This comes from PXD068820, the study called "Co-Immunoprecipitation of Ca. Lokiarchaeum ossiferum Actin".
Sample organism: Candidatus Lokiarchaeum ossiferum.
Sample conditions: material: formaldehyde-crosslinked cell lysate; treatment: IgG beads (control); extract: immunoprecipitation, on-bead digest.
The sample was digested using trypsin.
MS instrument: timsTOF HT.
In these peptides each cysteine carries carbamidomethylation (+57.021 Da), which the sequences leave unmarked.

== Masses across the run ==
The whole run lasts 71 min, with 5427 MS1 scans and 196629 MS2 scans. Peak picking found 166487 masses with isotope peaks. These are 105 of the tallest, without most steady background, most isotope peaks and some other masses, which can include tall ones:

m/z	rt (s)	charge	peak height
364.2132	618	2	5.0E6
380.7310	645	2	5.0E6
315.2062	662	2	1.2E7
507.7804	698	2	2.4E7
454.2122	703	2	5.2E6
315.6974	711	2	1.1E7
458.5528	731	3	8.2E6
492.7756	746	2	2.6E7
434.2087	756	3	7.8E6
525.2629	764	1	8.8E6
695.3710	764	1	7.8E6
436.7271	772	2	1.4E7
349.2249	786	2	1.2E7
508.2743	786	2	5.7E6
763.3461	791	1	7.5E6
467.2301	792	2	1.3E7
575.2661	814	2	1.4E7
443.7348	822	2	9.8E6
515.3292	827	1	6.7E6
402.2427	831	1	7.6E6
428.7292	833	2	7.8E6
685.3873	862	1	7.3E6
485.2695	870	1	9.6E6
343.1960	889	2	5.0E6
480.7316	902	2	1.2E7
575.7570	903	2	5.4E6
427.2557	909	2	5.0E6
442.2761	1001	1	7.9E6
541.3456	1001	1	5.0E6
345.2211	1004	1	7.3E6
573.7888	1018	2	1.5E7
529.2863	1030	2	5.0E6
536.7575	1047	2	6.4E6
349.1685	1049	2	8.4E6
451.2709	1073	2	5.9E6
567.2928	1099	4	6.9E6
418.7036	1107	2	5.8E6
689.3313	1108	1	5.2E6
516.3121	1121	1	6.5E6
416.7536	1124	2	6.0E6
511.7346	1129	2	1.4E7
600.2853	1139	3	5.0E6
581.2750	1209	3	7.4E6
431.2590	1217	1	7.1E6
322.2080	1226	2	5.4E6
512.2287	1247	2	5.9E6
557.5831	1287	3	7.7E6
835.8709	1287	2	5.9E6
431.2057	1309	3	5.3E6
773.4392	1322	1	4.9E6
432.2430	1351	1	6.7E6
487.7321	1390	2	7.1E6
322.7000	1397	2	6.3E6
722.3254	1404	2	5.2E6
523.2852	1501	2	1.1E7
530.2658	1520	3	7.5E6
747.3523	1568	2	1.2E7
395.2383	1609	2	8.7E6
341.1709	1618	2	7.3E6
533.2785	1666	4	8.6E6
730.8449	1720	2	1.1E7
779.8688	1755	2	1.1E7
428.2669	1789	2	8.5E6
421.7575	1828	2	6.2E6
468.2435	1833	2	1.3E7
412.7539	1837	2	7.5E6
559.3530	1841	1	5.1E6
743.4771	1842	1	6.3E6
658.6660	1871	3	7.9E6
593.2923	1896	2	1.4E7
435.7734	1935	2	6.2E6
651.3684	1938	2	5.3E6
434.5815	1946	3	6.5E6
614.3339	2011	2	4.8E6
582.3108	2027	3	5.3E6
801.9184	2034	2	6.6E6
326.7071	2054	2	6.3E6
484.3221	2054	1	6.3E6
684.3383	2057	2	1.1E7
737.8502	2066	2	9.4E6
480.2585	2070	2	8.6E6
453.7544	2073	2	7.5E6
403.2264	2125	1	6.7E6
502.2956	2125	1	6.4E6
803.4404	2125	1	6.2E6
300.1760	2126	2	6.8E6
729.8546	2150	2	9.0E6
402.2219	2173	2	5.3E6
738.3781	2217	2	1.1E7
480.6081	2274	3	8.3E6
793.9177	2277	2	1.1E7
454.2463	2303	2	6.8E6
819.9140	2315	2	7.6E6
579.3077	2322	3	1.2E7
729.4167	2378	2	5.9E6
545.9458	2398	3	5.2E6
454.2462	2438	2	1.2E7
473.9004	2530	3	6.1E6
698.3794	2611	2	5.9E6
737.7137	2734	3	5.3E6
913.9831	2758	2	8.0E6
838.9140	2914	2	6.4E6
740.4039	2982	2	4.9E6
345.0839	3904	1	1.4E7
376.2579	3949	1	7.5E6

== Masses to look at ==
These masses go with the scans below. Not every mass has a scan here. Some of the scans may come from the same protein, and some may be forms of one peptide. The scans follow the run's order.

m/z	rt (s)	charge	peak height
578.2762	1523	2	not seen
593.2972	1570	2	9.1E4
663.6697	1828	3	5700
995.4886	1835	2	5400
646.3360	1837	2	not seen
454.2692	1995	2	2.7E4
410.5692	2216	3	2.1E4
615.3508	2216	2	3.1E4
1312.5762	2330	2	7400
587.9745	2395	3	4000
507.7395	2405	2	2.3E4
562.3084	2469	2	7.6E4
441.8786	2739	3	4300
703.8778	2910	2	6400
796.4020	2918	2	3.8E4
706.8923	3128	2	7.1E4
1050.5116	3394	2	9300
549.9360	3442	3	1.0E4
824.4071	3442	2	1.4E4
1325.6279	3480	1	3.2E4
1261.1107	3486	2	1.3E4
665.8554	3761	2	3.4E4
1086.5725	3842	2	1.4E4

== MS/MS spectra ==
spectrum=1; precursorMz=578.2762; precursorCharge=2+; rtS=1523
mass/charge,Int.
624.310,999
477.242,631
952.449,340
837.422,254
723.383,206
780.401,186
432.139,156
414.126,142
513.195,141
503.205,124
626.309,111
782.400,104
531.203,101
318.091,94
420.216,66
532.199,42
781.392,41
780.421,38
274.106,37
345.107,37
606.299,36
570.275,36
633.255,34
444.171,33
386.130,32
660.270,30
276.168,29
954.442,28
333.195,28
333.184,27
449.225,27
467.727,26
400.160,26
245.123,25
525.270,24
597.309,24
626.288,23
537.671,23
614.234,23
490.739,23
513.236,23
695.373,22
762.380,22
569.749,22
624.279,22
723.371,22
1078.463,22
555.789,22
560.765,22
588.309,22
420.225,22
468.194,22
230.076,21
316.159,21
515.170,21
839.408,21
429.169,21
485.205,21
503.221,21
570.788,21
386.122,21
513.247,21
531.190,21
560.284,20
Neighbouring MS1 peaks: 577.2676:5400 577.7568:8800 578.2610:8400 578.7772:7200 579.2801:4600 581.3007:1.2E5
Rank 1: no reliable match

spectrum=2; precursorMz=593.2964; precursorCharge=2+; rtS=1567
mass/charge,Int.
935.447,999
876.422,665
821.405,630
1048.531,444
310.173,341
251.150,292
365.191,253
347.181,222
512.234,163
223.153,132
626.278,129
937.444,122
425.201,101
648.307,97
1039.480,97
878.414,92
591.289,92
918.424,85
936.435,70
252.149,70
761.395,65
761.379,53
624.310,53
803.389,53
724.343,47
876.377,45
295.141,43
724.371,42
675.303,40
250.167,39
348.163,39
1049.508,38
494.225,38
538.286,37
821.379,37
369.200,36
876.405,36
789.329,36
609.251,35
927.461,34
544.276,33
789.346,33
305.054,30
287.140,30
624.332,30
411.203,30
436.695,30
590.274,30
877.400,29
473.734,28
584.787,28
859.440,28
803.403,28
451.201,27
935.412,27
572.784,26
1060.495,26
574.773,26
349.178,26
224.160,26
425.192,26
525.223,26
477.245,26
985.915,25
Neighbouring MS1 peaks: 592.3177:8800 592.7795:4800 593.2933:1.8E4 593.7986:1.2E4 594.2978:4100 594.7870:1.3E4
Rank 1: HLNPEGIDYK
Reliability: 99%
Also possible: -
Source protein: 2-aminoethylphosphonate--pyruvate transaminase (NEF87_002045, A0ABY6HQH5)
Fragment assignments: 310.173 = y(2), 425.201 = y(3), 538.286 = y(4), 724.343 = y(6), 821.405 = y(7), 411.203 = y(7)++, 935.447 = y(8), 1048.531 = y(9), 251.150 = b(2), 365.191 = b(3), 591.289 = b(5), 648.307 = b(6), 761.395 = b(7), 876.422 = b(8), 1039.480 = b(9), 803.389 = y(7)-H2O, 918.424 = y(8)-NH3, 347.181 = b(3)-H2O, 348.163 = b(3)-NH3, 287.140 = b(5)-H2O++, 223.153 = a(2), 584.787 = p-NH3++, 512.234 = PEGID internal

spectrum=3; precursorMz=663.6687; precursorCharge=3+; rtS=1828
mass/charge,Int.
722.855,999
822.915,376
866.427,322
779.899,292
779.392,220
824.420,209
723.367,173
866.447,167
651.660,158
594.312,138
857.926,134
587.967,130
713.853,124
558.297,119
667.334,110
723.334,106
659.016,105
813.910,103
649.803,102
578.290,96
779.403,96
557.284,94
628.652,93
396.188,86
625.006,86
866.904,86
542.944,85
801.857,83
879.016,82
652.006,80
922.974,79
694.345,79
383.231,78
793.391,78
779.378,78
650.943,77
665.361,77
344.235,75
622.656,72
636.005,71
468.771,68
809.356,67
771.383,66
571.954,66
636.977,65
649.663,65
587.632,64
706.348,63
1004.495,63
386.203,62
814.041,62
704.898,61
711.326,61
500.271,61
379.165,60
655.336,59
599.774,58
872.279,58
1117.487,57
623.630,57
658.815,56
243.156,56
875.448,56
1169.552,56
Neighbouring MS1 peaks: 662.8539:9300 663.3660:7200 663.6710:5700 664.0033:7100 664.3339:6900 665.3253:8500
Rank 1: SGLSSIGSNATTSHTGALAEK
Reliability: 90%
Also possible: -
Source protein: Acetate--CoA ligase [ADP-forming] I subunit alpha (NEF87_000598, A0ABY6HLY8)
Fragment assignments: 694.345 = y(14)++, 722.855 = y(15)++, 779.392 = y(16)++, 822.915 = y(17)++, 866.427 = y(18)++, 922.974 = y(19)++, 713.853 = y(15)-H2O++, 813.910 = y(17)-H2O++, 857.926 = y(18)-NH3++, 779.899 = y(16)++ iso1

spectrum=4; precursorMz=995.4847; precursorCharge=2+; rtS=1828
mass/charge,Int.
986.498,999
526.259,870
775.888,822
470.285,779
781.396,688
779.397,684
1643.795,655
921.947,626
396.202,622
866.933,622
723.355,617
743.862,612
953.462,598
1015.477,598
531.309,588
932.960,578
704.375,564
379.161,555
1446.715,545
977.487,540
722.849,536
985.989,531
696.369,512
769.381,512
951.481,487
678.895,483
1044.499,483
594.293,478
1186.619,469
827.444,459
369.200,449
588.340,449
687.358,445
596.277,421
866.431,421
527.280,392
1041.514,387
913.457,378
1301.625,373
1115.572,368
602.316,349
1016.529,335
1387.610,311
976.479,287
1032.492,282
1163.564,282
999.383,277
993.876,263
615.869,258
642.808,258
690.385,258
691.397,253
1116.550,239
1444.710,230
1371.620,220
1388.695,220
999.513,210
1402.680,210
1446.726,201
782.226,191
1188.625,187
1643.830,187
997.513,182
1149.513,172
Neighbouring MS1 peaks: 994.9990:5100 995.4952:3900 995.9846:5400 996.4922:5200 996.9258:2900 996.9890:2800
Rank 1: SGLSSIGSNATTSHTGALAEK as its M+1 isotope
Reliability: 90%
Also possible: -
Source protein: Acetate--CoA ligase [ADP-forming] I subunit alpha (NEF87_000598, A0ABY6HLY8)
Fragment assignments: 531.309 = y(5), 588.340 = y(6), 1115.572 = y(11), 1186.619 = y(12), 1444.710 = y(15), 722.849 = y(15)++, 779.397 = y(16)++, 866.431 = y(18)++, 951.481 = y(20)++, 602.316 = b(7), 1163.564 = b(13), 921.947 = b(20)++, 997.513 = y(10)-NH3, 527.280 = b(6)-H2O, 985.989 = p-H2O++, 986.498 = p-NH3++, 723.355 = y(15)++ iso1, 866.933 = y(18)++ iso1

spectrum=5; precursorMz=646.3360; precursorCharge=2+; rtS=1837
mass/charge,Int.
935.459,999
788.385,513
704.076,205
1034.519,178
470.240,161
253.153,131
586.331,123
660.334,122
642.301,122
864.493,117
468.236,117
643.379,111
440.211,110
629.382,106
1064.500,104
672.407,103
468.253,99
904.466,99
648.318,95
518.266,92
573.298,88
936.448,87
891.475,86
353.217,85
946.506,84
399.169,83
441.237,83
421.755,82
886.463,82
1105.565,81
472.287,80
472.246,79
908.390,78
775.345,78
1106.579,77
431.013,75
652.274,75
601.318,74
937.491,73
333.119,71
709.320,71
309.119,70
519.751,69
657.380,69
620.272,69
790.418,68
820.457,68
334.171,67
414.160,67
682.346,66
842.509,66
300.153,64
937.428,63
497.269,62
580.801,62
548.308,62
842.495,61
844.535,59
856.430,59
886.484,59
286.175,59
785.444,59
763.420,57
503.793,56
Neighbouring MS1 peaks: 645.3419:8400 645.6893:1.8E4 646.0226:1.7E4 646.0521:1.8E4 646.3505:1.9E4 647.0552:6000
Rank 1: SVAVFGASTNPNK
Reliability: 99%
Also possible: -
Source protein: Acetate--CoA ligase [ADP-forming] I subunit alpha (NEF87_000598, A0ABY6HLY8)
Fragment assignments: 472.246 = y(4), 573.298 = y(5), 660.334 = y(6), 788.385 = y(8), 935.459 = y(9), 468.236 = y(9)++, 1034.519 = y(10), 1105.565 = y(11)

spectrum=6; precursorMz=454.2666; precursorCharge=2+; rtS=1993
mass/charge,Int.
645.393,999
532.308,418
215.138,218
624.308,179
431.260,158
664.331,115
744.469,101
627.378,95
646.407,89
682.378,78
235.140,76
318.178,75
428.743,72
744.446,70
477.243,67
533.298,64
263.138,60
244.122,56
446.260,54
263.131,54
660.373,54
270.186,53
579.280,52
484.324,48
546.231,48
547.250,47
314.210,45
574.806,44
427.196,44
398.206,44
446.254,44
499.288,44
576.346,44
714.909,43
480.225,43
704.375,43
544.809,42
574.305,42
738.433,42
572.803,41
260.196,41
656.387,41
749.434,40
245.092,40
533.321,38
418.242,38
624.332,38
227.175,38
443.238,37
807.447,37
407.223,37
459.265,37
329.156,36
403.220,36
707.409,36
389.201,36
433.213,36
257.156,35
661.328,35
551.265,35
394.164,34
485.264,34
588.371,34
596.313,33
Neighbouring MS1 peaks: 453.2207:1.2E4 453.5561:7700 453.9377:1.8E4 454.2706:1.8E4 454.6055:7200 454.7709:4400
Rank 1: YVITIGNK
Reliability: 99%
Also possible: -
Source protein: Acetate--CoA ligase [ADP-forming] I subunit alpha (NEF87_000598, A0ABY6HLY8)
Fragment assignments: 318.178 = y(3), 431.260 = y(4), 532.308 = y(5), 645.393 = y(6), 744.469 = y(7), 263.138 = b(2), 627.378 = y(6)-H2O, 459.265 = b(4)-H2O, 235.140 = a(2), 215.138 = IT internal, 314.210 = VIT internal

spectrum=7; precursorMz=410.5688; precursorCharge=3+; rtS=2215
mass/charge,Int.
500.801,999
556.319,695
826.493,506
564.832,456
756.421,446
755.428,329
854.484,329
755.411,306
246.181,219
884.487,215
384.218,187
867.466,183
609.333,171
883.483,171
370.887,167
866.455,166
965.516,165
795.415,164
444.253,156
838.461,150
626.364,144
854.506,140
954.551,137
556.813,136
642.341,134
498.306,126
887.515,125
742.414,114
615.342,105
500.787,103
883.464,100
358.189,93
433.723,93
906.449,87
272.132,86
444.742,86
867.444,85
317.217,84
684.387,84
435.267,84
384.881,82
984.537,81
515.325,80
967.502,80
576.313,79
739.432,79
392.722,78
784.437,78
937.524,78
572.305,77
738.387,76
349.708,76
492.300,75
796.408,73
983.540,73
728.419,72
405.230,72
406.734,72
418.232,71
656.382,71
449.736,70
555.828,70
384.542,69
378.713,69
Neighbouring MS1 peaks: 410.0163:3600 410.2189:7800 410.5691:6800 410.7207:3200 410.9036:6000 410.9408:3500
Rank 1: TQLIRDWAVK
Reliability: 95%
Also possible: -
Source protein: 2-aminoethylphosphonate--pyruvate transaminase (NEF87_002045, A0ABY6HQH5)
Fragment assignments: 246.181 = y(2), 317.217 = y(3), 887.515 = y(7), 444.253 = y(7)++, 500.801 = y(8)++, 564.832 = y(9)++, 984.537 = b(8), 756.421 = y(6)-H2O, 378.713 = y(6)-H2O++, 555.828 = y(9)-H2O++, 556.319 = y(9)-NH3++, 967.502 = b(8)-NH3, 498.306 = LIRD internal

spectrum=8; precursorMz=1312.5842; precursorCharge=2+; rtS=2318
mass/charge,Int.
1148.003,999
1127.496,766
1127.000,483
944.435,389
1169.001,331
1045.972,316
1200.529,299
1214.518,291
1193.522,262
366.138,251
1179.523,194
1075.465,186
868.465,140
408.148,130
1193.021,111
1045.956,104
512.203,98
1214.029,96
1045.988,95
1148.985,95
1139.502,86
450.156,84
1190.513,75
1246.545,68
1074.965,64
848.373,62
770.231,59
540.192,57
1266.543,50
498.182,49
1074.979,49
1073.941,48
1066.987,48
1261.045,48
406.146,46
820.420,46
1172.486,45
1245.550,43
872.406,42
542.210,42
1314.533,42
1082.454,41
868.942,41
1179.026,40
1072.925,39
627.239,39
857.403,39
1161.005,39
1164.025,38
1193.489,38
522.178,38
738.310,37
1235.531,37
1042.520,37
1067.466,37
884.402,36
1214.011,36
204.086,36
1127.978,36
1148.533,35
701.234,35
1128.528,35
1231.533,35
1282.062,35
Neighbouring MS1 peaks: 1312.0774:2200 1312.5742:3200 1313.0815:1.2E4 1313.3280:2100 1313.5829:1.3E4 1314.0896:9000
Rank 1: unknown

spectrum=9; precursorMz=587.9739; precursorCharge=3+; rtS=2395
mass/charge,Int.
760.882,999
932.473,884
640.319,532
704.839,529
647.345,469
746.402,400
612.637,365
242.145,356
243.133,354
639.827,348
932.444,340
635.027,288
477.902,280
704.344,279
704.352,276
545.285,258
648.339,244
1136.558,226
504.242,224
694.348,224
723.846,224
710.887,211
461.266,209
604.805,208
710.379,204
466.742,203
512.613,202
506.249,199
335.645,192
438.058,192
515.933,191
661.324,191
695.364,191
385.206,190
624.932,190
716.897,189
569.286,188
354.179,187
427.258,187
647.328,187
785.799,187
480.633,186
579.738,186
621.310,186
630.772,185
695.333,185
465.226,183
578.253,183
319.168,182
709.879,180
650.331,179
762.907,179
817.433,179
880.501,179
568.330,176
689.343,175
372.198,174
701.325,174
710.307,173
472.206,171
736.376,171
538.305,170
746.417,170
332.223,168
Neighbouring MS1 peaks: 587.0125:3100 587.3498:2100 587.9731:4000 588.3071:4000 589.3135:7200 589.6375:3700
Rank 1: GAIIEAAGFGEVGEEGKK
Reliability: 99%
Also possible: -
Source protein: Acetate--CoA ligase [ADP-forming] I subunit alpha (NEF87_000598, A0ABY6HLY8)
Fragment assignments: 332.223 = y(3), 461.266 = y(4), 647.328 = y(6), 746.402 = y(7), 932.473 = y(9), 466.742 = y(9)++, 1136.558 = y(11), 639.827 = y(13)++, 704.344 = y(14)++, 760.882 = y(15)++, 817.433 = y(16)++, 545.285 = y(16)+++, 695.333 = y(14)-H2O++, 385.206 = IEAA internal, 427.258 = AIIE internal

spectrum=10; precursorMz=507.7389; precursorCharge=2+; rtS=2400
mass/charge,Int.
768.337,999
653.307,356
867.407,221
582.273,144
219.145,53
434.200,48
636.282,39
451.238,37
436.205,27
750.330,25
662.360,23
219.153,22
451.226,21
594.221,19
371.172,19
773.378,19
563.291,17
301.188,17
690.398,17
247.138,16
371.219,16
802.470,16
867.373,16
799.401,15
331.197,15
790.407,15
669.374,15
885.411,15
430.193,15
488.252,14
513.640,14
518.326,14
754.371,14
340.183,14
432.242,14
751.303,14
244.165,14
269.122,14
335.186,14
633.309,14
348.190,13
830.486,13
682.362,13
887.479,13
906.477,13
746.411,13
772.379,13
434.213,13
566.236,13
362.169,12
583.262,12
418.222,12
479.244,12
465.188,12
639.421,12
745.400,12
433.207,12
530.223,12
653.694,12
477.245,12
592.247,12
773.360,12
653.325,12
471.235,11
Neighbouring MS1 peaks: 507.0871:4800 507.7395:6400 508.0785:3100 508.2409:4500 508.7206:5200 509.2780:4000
Rank 1: FVDAMFER
Reliability: 99%
Also possible: -
Source protein: 2-aminoethylphosphonate--pyruvate transaminase (NEF87_002045, A0ABY6HQH5)
Fragment assignments: 451.226 = y(3), 582.273 = y(4), 653.307 = y(5), 768.337 = y(6), 867.407 = y(7), 434.200 = y(7)++, 362.169 = b(3), 433.207 = b(4), 636.282 = y(5)-NH3, 750.330 = y(6)-H2O, 751.303 = y(6)-NH3, 219.153 = a(2)

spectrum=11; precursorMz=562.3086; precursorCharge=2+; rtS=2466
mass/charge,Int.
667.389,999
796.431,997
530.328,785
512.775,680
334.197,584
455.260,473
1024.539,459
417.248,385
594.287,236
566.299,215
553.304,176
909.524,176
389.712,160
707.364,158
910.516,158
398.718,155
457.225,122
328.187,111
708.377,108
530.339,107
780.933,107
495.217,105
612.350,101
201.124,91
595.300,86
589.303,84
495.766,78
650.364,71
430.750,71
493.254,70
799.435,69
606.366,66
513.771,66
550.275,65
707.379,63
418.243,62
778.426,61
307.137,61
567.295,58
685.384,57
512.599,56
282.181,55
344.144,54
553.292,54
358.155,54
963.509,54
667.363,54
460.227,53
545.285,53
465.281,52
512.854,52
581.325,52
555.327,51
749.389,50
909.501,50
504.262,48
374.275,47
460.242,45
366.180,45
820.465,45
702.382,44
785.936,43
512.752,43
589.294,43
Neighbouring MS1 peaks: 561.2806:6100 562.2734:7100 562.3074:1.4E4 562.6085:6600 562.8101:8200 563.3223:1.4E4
Rank 1: VDLEHIIER
Reliability: 99%
Also possible: -
Source protein: 2-aminoethylphosphonate--pyruvate transaminase (NEF87_002045, A0ABY6HQH5)
Fragment assignments: 417.248 = y(3), 530.328 = y(4), 667.389 = y(5), 334.197 = y(5)++, 796.431 = y(6), 398.718 = y(6)++, 909.524 = y(7), 455.260 = y(7)++, 1024.539 = y(8), 512.775 = y(8)++, 328.187 = b(3), 457.225 = b(4), 594.287 = b(5), 707.379 = b(6), 820.465 = b(7), 650.364 = y(5)-NH3, 778.426 = y(6)-H2O, 389.712 = y(6)-H2O++, 504.262 = y(8)-NH3++, 553.304 = p-H2O++, 495.217 = DLEH internal

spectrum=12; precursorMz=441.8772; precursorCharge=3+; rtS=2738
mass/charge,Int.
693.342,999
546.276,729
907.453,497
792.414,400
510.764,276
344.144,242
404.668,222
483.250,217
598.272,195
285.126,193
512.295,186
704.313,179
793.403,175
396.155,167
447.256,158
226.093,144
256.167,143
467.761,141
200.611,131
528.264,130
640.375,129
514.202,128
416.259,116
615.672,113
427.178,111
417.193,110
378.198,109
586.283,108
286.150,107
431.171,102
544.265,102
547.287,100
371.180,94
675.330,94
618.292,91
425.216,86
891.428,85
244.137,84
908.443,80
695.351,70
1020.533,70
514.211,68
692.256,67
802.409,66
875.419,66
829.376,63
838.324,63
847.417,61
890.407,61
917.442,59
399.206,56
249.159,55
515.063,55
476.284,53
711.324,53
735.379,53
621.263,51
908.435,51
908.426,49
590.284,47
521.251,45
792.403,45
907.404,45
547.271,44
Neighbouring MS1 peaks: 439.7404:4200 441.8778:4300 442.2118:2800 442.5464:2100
Rank 1: STDLDVFFHSR
Reliability: 90%
Also possible: -
Source protein: Acetate--CoA ligase [ADP-forming] I subunit alpha (NEF87_000598, A0ABY6HLY8)
Fragment assignments: 399.206 = y(3), 546.276 = y(4), 693.342 = y(5), 792.414 = y(6), 907.453 = y(7), 1020.533 = y(8), 510.764 = y(8)++, 417.193 = b(4), 244.137 = y(2)-H2O, 528.264 = y(4)-H2O, 675.330 = y(5)-H2O, 890.407 = y(7)-NH3, 514.211 = b(5)-H2O, 907.404 = b(8)-H2O, 344.144 = DLD internal

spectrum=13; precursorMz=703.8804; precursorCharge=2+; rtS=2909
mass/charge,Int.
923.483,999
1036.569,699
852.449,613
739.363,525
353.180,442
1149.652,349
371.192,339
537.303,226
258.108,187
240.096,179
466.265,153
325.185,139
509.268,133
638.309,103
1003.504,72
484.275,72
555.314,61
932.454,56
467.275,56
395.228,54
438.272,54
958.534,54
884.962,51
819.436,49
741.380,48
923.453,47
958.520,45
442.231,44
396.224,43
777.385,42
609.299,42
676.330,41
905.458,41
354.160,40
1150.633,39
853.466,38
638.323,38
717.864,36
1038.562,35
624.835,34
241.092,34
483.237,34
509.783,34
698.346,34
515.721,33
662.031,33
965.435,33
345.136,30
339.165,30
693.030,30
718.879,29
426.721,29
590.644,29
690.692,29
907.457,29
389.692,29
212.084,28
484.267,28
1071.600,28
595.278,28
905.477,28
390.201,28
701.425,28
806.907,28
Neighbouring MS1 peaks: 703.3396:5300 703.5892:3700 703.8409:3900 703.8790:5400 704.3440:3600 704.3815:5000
Rank 1: EQIIALTENFTK
Reliability: 99%
Also possible: -
Source protein: Acetate--CoA ligase [ADP-forming] I subunit alpha (NEF87_000598, A0ABY6HLY8)
Fragment assignments: 395.228 = y(3), 509.268 = y(4), 638.309 = y(5), 739.363 = y(6), 852.449 = y(7), 426.721 = y(7)++, 923.483 = y(8), 1036.569 = y(9), 1149.652 = y(10), 258.108 = b(2), 371.192 = b(3), 484.275 = b(4), 555.314 = b(5), 905.477 = y(8)-H2O, 509.783 = y(9)-H2O++, 240.096 = b(2)-H2O, 353.180 = b(3)-H2O, 354.160 = b(3)-NH3, 466.265 = b(4)-H2O, 537.303 = b(5)-H2O

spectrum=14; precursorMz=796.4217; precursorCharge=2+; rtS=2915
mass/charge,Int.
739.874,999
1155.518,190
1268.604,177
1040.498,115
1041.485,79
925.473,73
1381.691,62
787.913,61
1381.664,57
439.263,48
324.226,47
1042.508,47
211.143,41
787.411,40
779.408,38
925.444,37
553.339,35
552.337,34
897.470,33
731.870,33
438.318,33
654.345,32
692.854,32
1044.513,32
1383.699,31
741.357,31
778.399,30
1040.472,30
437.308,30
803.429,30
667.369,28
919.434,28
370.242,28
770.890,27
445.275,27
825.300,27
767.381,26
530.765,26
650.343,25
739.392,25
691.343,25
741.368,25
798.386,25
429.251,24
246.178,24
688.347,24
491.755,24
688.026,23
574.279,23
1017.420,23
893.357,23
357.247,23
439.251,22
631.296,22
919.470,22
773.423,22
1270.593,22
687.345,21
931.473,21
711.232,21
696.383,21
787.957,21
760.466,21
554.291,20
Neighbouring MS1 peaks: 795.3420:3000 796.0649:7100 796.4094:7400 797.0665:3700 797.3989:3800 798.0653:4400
Rank 1: IPLLDDETYSNLAK
Reliability: 99%
Also possible: -
Source protein: Acetate--CoA ligase [ADP-forming] I subunit alpha (NEF87_000598, A0ABY6HLY8)
Fragment assignments: 445.275 = y(4), 925.473 = y(8), 1040.498 = y(9), 1155.518 = y(10), 1268.604 = y(11), 1381.691 = y(12), 691.343 = y(12)++, 739.874 = y(13)++, 211.143 = b(2), 324.226 = b(3), 437.308 = b(4), 552.337 = b(5), 667.369 = b(6), 897.470 = b(8), 779.408 = y(7)-NH3, 778.399 = b(7)-H2O, 1042.508 = b(9)-H2O, 787.411 = p-H2O++, 787.913 = p-NH3++

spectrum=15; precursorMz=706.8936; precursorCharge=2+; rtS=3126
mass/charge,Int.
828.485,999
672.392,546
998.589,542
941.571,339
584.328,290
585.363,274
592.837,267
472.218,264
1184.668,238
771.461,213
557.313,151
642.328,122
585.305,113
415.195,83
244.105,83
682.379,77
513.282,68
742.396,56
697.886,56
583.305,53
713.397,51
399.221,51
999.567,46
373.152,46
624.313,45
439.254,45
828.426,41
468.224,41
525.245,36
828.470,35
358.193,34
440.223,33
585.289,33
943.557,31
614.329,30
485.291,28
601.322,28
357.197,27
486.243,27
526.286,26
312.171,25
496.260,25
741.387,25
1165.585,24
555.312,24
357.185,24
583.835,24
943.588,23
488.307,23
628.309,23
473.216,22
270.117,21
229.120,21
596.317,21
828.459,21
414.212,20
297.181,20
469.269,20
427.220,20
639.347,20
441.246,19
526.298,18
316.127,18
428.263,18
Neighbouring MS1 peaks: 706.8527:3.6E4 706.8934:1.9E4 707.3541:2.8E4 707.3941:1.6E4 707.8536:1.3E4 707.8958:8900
Rank 1: VEWGLGVSPELVK
Reliability: 99%
Also possible: -
Source protein: 2-aminoethylphosphonate--pyruvate transaminase (NEF87_002045, A0ABY6HQH5)
Fragment assignments: 488.307 = y(4), 585.363 = y(5), 672.392 = y(6), 771.461 = y(7), 828.485 = y(8), 941.571 = y(9), 998.589 = y(10), 1184.668 = y(11), 592.837 = y(11)++, 229.120 = b(2), 415.195 = b(3), 472.218 = b(4), 585.305 = b(5), 642.328 = b(6), 741.387 = b(7), 828.426 = b(8), 583.835 = y(11)-H2O++, 584.328 = y(11)-NH3++, 624.313 = b(6)-H2O, 557.313 = a(5), 614.329 = a(6), 713.397 = a(7), 697.886 = p-H2O++, 316.127 = EW internal, 373.152 = EWG internal, 414.212 = WGLG internal, 427.220 = SPEL internal, 439.254 = PELV internal

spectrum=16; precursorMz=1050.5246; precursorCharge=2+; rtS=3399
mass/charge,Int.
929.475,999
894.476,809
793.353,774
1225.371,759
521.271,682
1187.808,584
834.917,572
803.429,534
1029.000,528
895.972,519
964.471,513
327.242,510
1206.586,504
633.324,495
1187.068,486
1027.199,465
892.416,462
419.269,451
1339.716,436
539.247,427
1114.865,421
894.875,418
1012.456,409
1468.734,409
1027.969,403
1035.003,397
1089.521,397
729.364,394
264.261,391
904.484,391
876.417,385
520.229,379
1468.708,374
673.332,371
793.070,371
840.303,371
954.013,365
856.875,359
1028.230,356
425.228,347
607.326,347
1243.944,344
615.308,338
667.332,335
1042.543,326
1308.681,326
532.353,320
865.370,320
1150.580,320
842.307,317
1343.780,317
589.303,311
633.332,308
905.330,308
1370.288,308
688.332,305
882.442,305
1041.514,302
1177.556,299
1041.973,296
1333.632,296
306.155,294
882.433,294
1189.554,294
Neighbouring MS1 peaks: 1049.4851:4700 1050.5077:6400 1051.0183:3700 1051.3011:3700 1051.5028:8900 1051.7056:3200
Rank 1: DYGALLCVDTVSGM[Oxidation]AGTLIK
Reliability: 60%
Also possible: -
Source protein: 2-aminoethylphosphonate--pyruvate transaminase (NEF87_002045, A0ABY6HQH5), if the peptide is right
Fragment assignments: 633.324 = b(6), 793.353 = b(7), 892.416 = b(8), 615.308 = b(6)-H2O, 1189.554 = b(11)-H2O, 1333.632 = b(13)-H2O, 1041.514 = p-H2O++

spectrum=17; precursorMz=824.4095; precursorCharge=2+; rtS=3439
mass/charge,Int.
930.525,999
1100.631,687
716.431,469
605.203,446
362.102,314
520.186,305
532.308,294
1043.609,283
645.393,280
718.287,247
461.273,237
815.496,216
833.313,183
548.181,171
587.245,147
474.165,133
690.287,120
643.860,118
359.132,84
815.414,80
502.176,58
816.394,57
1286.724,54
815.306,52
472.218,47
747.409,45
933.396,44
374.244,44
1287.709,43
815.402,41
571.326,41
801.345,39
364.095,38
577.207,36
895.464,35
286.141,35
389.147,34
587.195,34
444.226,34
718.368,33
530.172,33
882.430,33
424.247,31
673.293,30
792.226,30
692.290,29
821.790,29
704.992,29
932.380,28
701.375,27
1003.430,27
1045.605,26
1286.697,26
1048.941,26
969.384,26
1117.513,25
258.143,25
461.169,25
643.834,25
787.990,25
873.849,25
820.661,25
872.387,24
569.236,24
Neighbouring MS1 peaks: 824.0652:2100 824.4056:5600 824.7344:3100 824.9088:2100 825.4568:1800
Rank 1: MDDWGIDVALASVQK
Reliability: 99%
Also possible: -
Source protein: 2-aminoethylphosphonate--pyruvate transaminase (NEF87_002045, A0ABY6HQH5)
Fragment assignments: 374.244 = y(3), 461.273 = y(4), 532.308 = y(5), 645.393 = y(6), 716.431 = y(7), 815.496 = y(8), 930.525 = y(9), 1043.609 = y(10), 1100.631 = y(11), 643.860 = y(12)++, 701.375 = y(13)++, 362.102 = b(3), 548.181 = b(4), 605.203 = b(5), 718.287 = b(6), 833.313 = b(7), 932.380 = b(8), 258.143 = y(2)-NH3, 530.172 = b(4)-H2O, 587.195 = b(5)-H2O, 815.306 = b(7)-H2O, 520.186 = a(4), 577.207 = a(5), 690.287 = a(6), 815.402 = p-H2O++, 286.141 = GID internal, 359.132 = DWG internal, 472.218 = DWGI internal, 474.165 = DDWG internal

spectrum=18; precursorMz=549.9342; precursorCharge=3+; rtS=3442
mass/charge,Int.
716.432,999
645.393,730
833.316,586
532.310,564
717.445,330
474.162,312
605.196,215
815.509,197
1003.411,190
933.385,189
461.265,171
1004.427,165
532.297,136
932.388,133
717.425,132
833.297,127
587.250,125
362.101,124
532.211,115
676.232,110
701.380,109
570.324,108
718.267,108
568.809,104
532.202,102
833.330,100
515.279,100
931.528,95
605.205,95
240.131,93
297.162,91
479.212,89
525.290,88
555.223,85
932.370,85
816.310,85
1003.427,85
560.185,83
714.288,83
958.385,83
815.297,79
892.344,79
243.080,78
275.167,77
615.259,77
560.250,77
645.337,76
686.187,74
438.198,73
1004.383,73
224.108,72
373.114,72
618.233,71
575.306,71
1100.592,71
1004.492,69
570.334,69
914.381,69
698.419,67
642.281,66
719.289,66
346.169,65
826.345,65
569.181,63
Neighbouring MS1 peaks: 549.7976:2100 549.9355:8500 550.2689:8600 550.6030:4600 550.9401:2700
The same neutral mass as scan 17, in a different charge state and at about the same time. Shared peaks include that scan's b(7), b(8), y(4), y(5), y(6), y(7), y(8) and y(13)++.
Rank 1: MDDWGIDVALASVQK
Reliability: 99%
Also possible: -
Source protein: 2-aminoethylphosphonate--pyruvate transaminase (NEF87_002045, A0ABY6HQH5)
Fragment assignments: 275.167 = y(2), 461.265 = y(4), 532.310 = y(5), 645.393 = y(6), 716.432 = y(7), 815.509 = y(8), 701.380 = y(13)++, 362.101 = b(3), 605.205 = b(5), 833.316 = b(7), 932.388 = b(8), 1003.427 = b(9), 515.279 = y(5)-NH3, 698.419 = y(7)-H2O, 815.297 = b(7)-H2O, 914.381 = b(8)-H2O, 474.162 = DDWG internal

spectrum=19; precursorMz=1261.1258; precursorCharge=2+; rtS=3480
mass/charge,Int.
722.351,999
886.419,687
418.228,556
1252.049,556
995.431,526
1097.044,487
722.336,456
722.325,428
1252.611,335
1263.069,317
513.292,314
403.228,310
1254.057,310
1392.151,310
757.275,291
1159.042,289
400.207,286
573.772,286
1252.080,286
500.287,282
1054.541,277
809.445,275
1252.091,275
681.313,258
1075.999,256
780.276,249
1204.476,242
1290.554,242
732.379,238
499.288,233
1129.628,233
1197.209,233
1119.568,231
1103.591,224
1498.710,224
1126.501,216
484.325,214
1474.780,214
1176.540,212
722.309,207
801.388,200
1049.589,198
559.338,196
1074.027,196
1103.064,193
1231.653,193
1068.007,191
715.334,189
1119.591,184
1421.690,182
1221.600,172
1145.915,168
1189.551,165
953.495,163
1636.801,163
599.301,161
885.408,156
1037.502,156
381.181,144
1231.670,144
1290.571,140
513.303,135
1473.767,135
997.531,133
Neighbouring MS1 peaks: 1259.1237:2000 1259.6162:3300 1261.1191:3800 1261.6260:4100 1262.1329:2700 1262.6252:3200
Rank 1: AGSLAIVSQSGFINGAYYPDFTSR
Reliability: 90%
Also possible: -
Source protein: Acetate--CoA ligase [ADP-forming] I subunit alpha (NEF87_000598, A0ABY6HLY8)
Fragment assignments: 722.351 = y(6), 885.408 = y(7), 1176.540 = y(10), 1290.571 = y(11), 1097.044 = y(20)++, 513.303 = b(6), 1231.670 = b(13), 1473.767 = b(16), 809.445 = b(9)-H2O, 953.495 = b(11)-H2O, 1252.611 = p-NH3++, 1474.780 = b(16) iso1

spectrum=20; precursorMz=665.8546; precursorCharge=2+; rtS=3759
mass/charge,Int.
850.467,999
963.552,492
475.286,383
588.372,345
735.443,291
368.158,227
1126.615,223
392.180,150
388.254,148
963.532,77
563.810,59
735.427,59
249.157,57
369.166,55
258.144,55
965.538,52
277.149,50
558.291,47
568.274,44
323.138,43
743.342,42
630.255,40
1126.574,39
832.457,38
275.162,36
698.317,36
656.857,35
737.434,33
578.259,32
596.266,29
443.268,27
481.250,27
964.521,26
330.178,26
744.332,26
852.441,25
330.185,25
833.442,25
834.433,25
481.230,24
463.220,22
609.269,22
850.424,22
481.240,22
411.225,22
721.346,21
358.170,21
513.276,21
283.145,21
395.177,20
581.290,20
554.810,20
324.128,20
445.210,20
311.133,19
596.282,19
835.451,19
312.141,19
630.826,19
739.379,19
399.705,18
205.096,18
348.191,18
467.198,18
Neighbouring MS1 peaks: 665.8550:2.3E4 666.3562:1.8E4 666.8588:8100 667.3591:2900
Rank 1: GFYLDFLSLQK
Reliability: 99%
Also possible: -
Source protein: 2-aminoethylphosphonate--pyruvate transaminase (NEF87_002045, A0ABY6HQH5)
Fragment assignments: 388.254 = y(3), 475.286 = y(4), 588.372 = y(5), 735.443 = y(6), 850.467 = y(7), 963.552 = y(8), 1126.615 = y(9), 563.810 = y(9)++, 205.096 = b(2), 368.158 = b(3), 481.240 = b(4), 596.266 = b(5), 743.342 = b(6), 258.144 = y(2)-NH3, 832.457 = y(7)-H2O, 833.442 = y(7)-NH3, 554.810 = y(9)-H2O++, 578.259 = b(5)-H2O, 568.274 = a(5), 656.857 = p-H2O++, 330.178 = FLS-H2O internal, 348.191 = FLS internal, 392.180 = YLD internal, 463.220 = DFLS internal

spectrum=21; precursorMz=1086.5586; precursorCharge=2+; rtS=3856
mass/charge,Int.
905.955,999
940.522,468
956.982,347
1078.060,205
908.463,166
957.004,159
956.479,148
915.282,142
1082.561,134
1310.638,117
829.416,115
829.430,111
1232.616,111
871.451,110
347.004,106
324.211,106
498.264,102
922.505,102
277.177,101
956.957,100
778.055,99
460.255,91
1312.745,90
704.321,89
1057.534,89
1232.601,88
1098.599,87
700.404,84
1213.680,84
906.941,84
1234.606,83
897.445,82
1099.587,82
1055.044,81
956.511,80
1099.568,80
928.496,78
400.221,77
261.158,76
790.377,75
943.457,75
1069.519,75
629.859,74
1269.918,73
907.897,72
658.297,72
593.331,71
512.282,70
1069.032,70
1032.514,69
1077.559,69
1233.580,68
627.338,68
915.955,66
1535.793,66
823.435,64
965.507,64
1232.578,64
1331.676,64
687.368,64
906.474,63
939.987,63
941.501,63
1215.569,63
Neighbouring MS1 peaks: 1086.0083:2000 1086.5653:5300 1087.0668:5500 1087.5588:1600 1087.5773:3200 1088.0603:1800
Rank 1: LFTPGPVEVPEWILNEM[Oxidation]GK
Reliability: 60%
Also possible: -
Source protein: 2-aminoethylphosphonate--pyruvate transaminase (NEF87_002045, A0ABY6HQH5), if the peptide is right
Fragment assignments: 1232.601 = y(10), 1331.676 = y(11), 905.955 = y(16)++, 956.479 = y(17)++, 261.158 = b(2), 940.522 = b(9), 1215.569 = y(10)-NH3, 897.445 = y(16)-NH3++, 498.264 = b(5)-H2O, 823.435 = b(8)-H2O, 922.505 = b(9)-H2O, 1077.559 = p-H2O++, 1078.060 = p-NH3++

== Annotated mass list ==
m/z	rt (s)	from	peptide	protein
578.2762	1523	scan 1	unlabelled	-
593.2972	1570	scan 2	HLNPEGIDYK	2-aminoethylphosphonate--pyruvate transaminase (A0ABY6HQH5)
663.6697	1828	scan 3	SGLSSIGSNATTSHTGALAEK	Acetate--CoA ligase [ADP-forming] I subunit alpha (A0ABY6HLY8)
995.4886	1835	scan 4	SGLSSIGSNATTSHTGALAEK as its M+1 isotope	Acetate--CoA ligase [ADP-forming] I subunit alpha (A0ABY6HLY8)
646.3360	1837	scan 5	SVAVFGASTNPNK	Acetate--CoA ligase [ADP-forming] I subunit alpha (A0ABY6HLY8)
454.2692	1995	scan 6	YVITIGNK	Acetate--CoA ligase [ADP-forming] I subunit alpha (A0ABY6HLY8)
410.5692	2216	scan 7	TQLIRDWAVK	2-aminoethylphosphonate--pyruvate transaminase (A0ABY6HQH5)
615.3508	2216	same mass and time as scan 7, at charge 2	TQLIRDWAVK	2-aminoethylphosphonate--pyruvate transaminase (A0ABY6HQH5)
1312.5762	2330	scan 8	unlabelled	-
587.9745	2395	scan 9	GAIIEAAGFGEVGEEGKK	Acetate--CoA ligase [ADP-forming] I subunit alpha (A0ABY6HLY8)
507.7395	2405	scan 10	FVDAMFER	2-aminoethylphosphonate--pyruvate transaminase (A0ABY6HQH5)
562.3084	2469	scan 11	VDLEHIIER	2-aminoethylphosphonate--pyruvate transaminase (A0ABY6HQH5)
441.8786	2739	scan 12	STDLDVFFHSR	Acetate--CoA ligase [ADP-forming] I subunit alpha (A0ABY6HLY8)
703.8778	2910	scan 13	EQIIALTENFTK	Acetate--CoA ligase [ADP-forming] I subunit alpha (A0ABY6HLY8)
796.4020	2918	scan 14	IPLLDDETYSNLAK	Acetate--CoA ligase [ADP-forming] I subunit alpha (A0ABY6HLY8)
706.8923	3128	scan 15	VEWGLGVSPELVK	2-aminoethylphosphonate--pyruvate transaminase (A0ABY6HQH5)
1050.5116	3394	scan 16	DYGALLCVDTVSGM[Oxidation]AGTLIK (uncertain)	2-aminoethylphosphonate--pyruvate transaminase (A0ABY6HQH5), if the peptide is right
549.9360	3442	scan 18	MDDWGIDVALASVQK	2-aminoethylphosphonate--pyruvate transaminase (A0ABY6HQH5)
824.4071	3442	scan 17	MDDWGIDVALASVQK	2-aminoethylphosphonate--pyruvate transaminase (A0ABY6HQH5)
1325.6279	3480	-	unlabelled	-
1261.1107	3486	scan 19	AGSLAIVSQSGFINGAYYPDFTSR	Acetate--CoA ligase [ADP-forming] I subunit alpha (A0ABY6HLY8)
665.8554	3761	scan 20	GFYLDFLSLQK	2-aminoethylphosphonate--pyruvate transaminase (A0ABY6HQH5)
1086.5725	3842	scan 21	LFTPGPVEVPEWILNEM[Oxidation]GK (uncertain)	2-aminoethylphosphonate--pyruvate transaminase (A0ABY6HQH5), if the peptide is right

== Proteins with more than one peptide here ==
- Scans 2, 7, 10, 11, 15, 17, 18 and 20: 7 peptides of 2-aminoethylphosphonate--pyruvate transaminase (NEF87_002045, A0ABY6HQH5). These scans cover residues 5-14, 117-129, 186-200, 228-238, 259-267, 280-289 and 326-333 of its 379 residues. Scans 16 and 21 may belong here too.
- Scans 3, 4, 5, 6, 9, 12, 13, 14 and 19: 8 peptides of Acetate--CoA ligase [ADP-forming] I subunit alpha (NEF87_000598, A0ABY6HLY8). These scans cover residues 7-30, 100-117, 120-131, 164-187, 195-202, 256-276 and 345-358 of its 477 residues.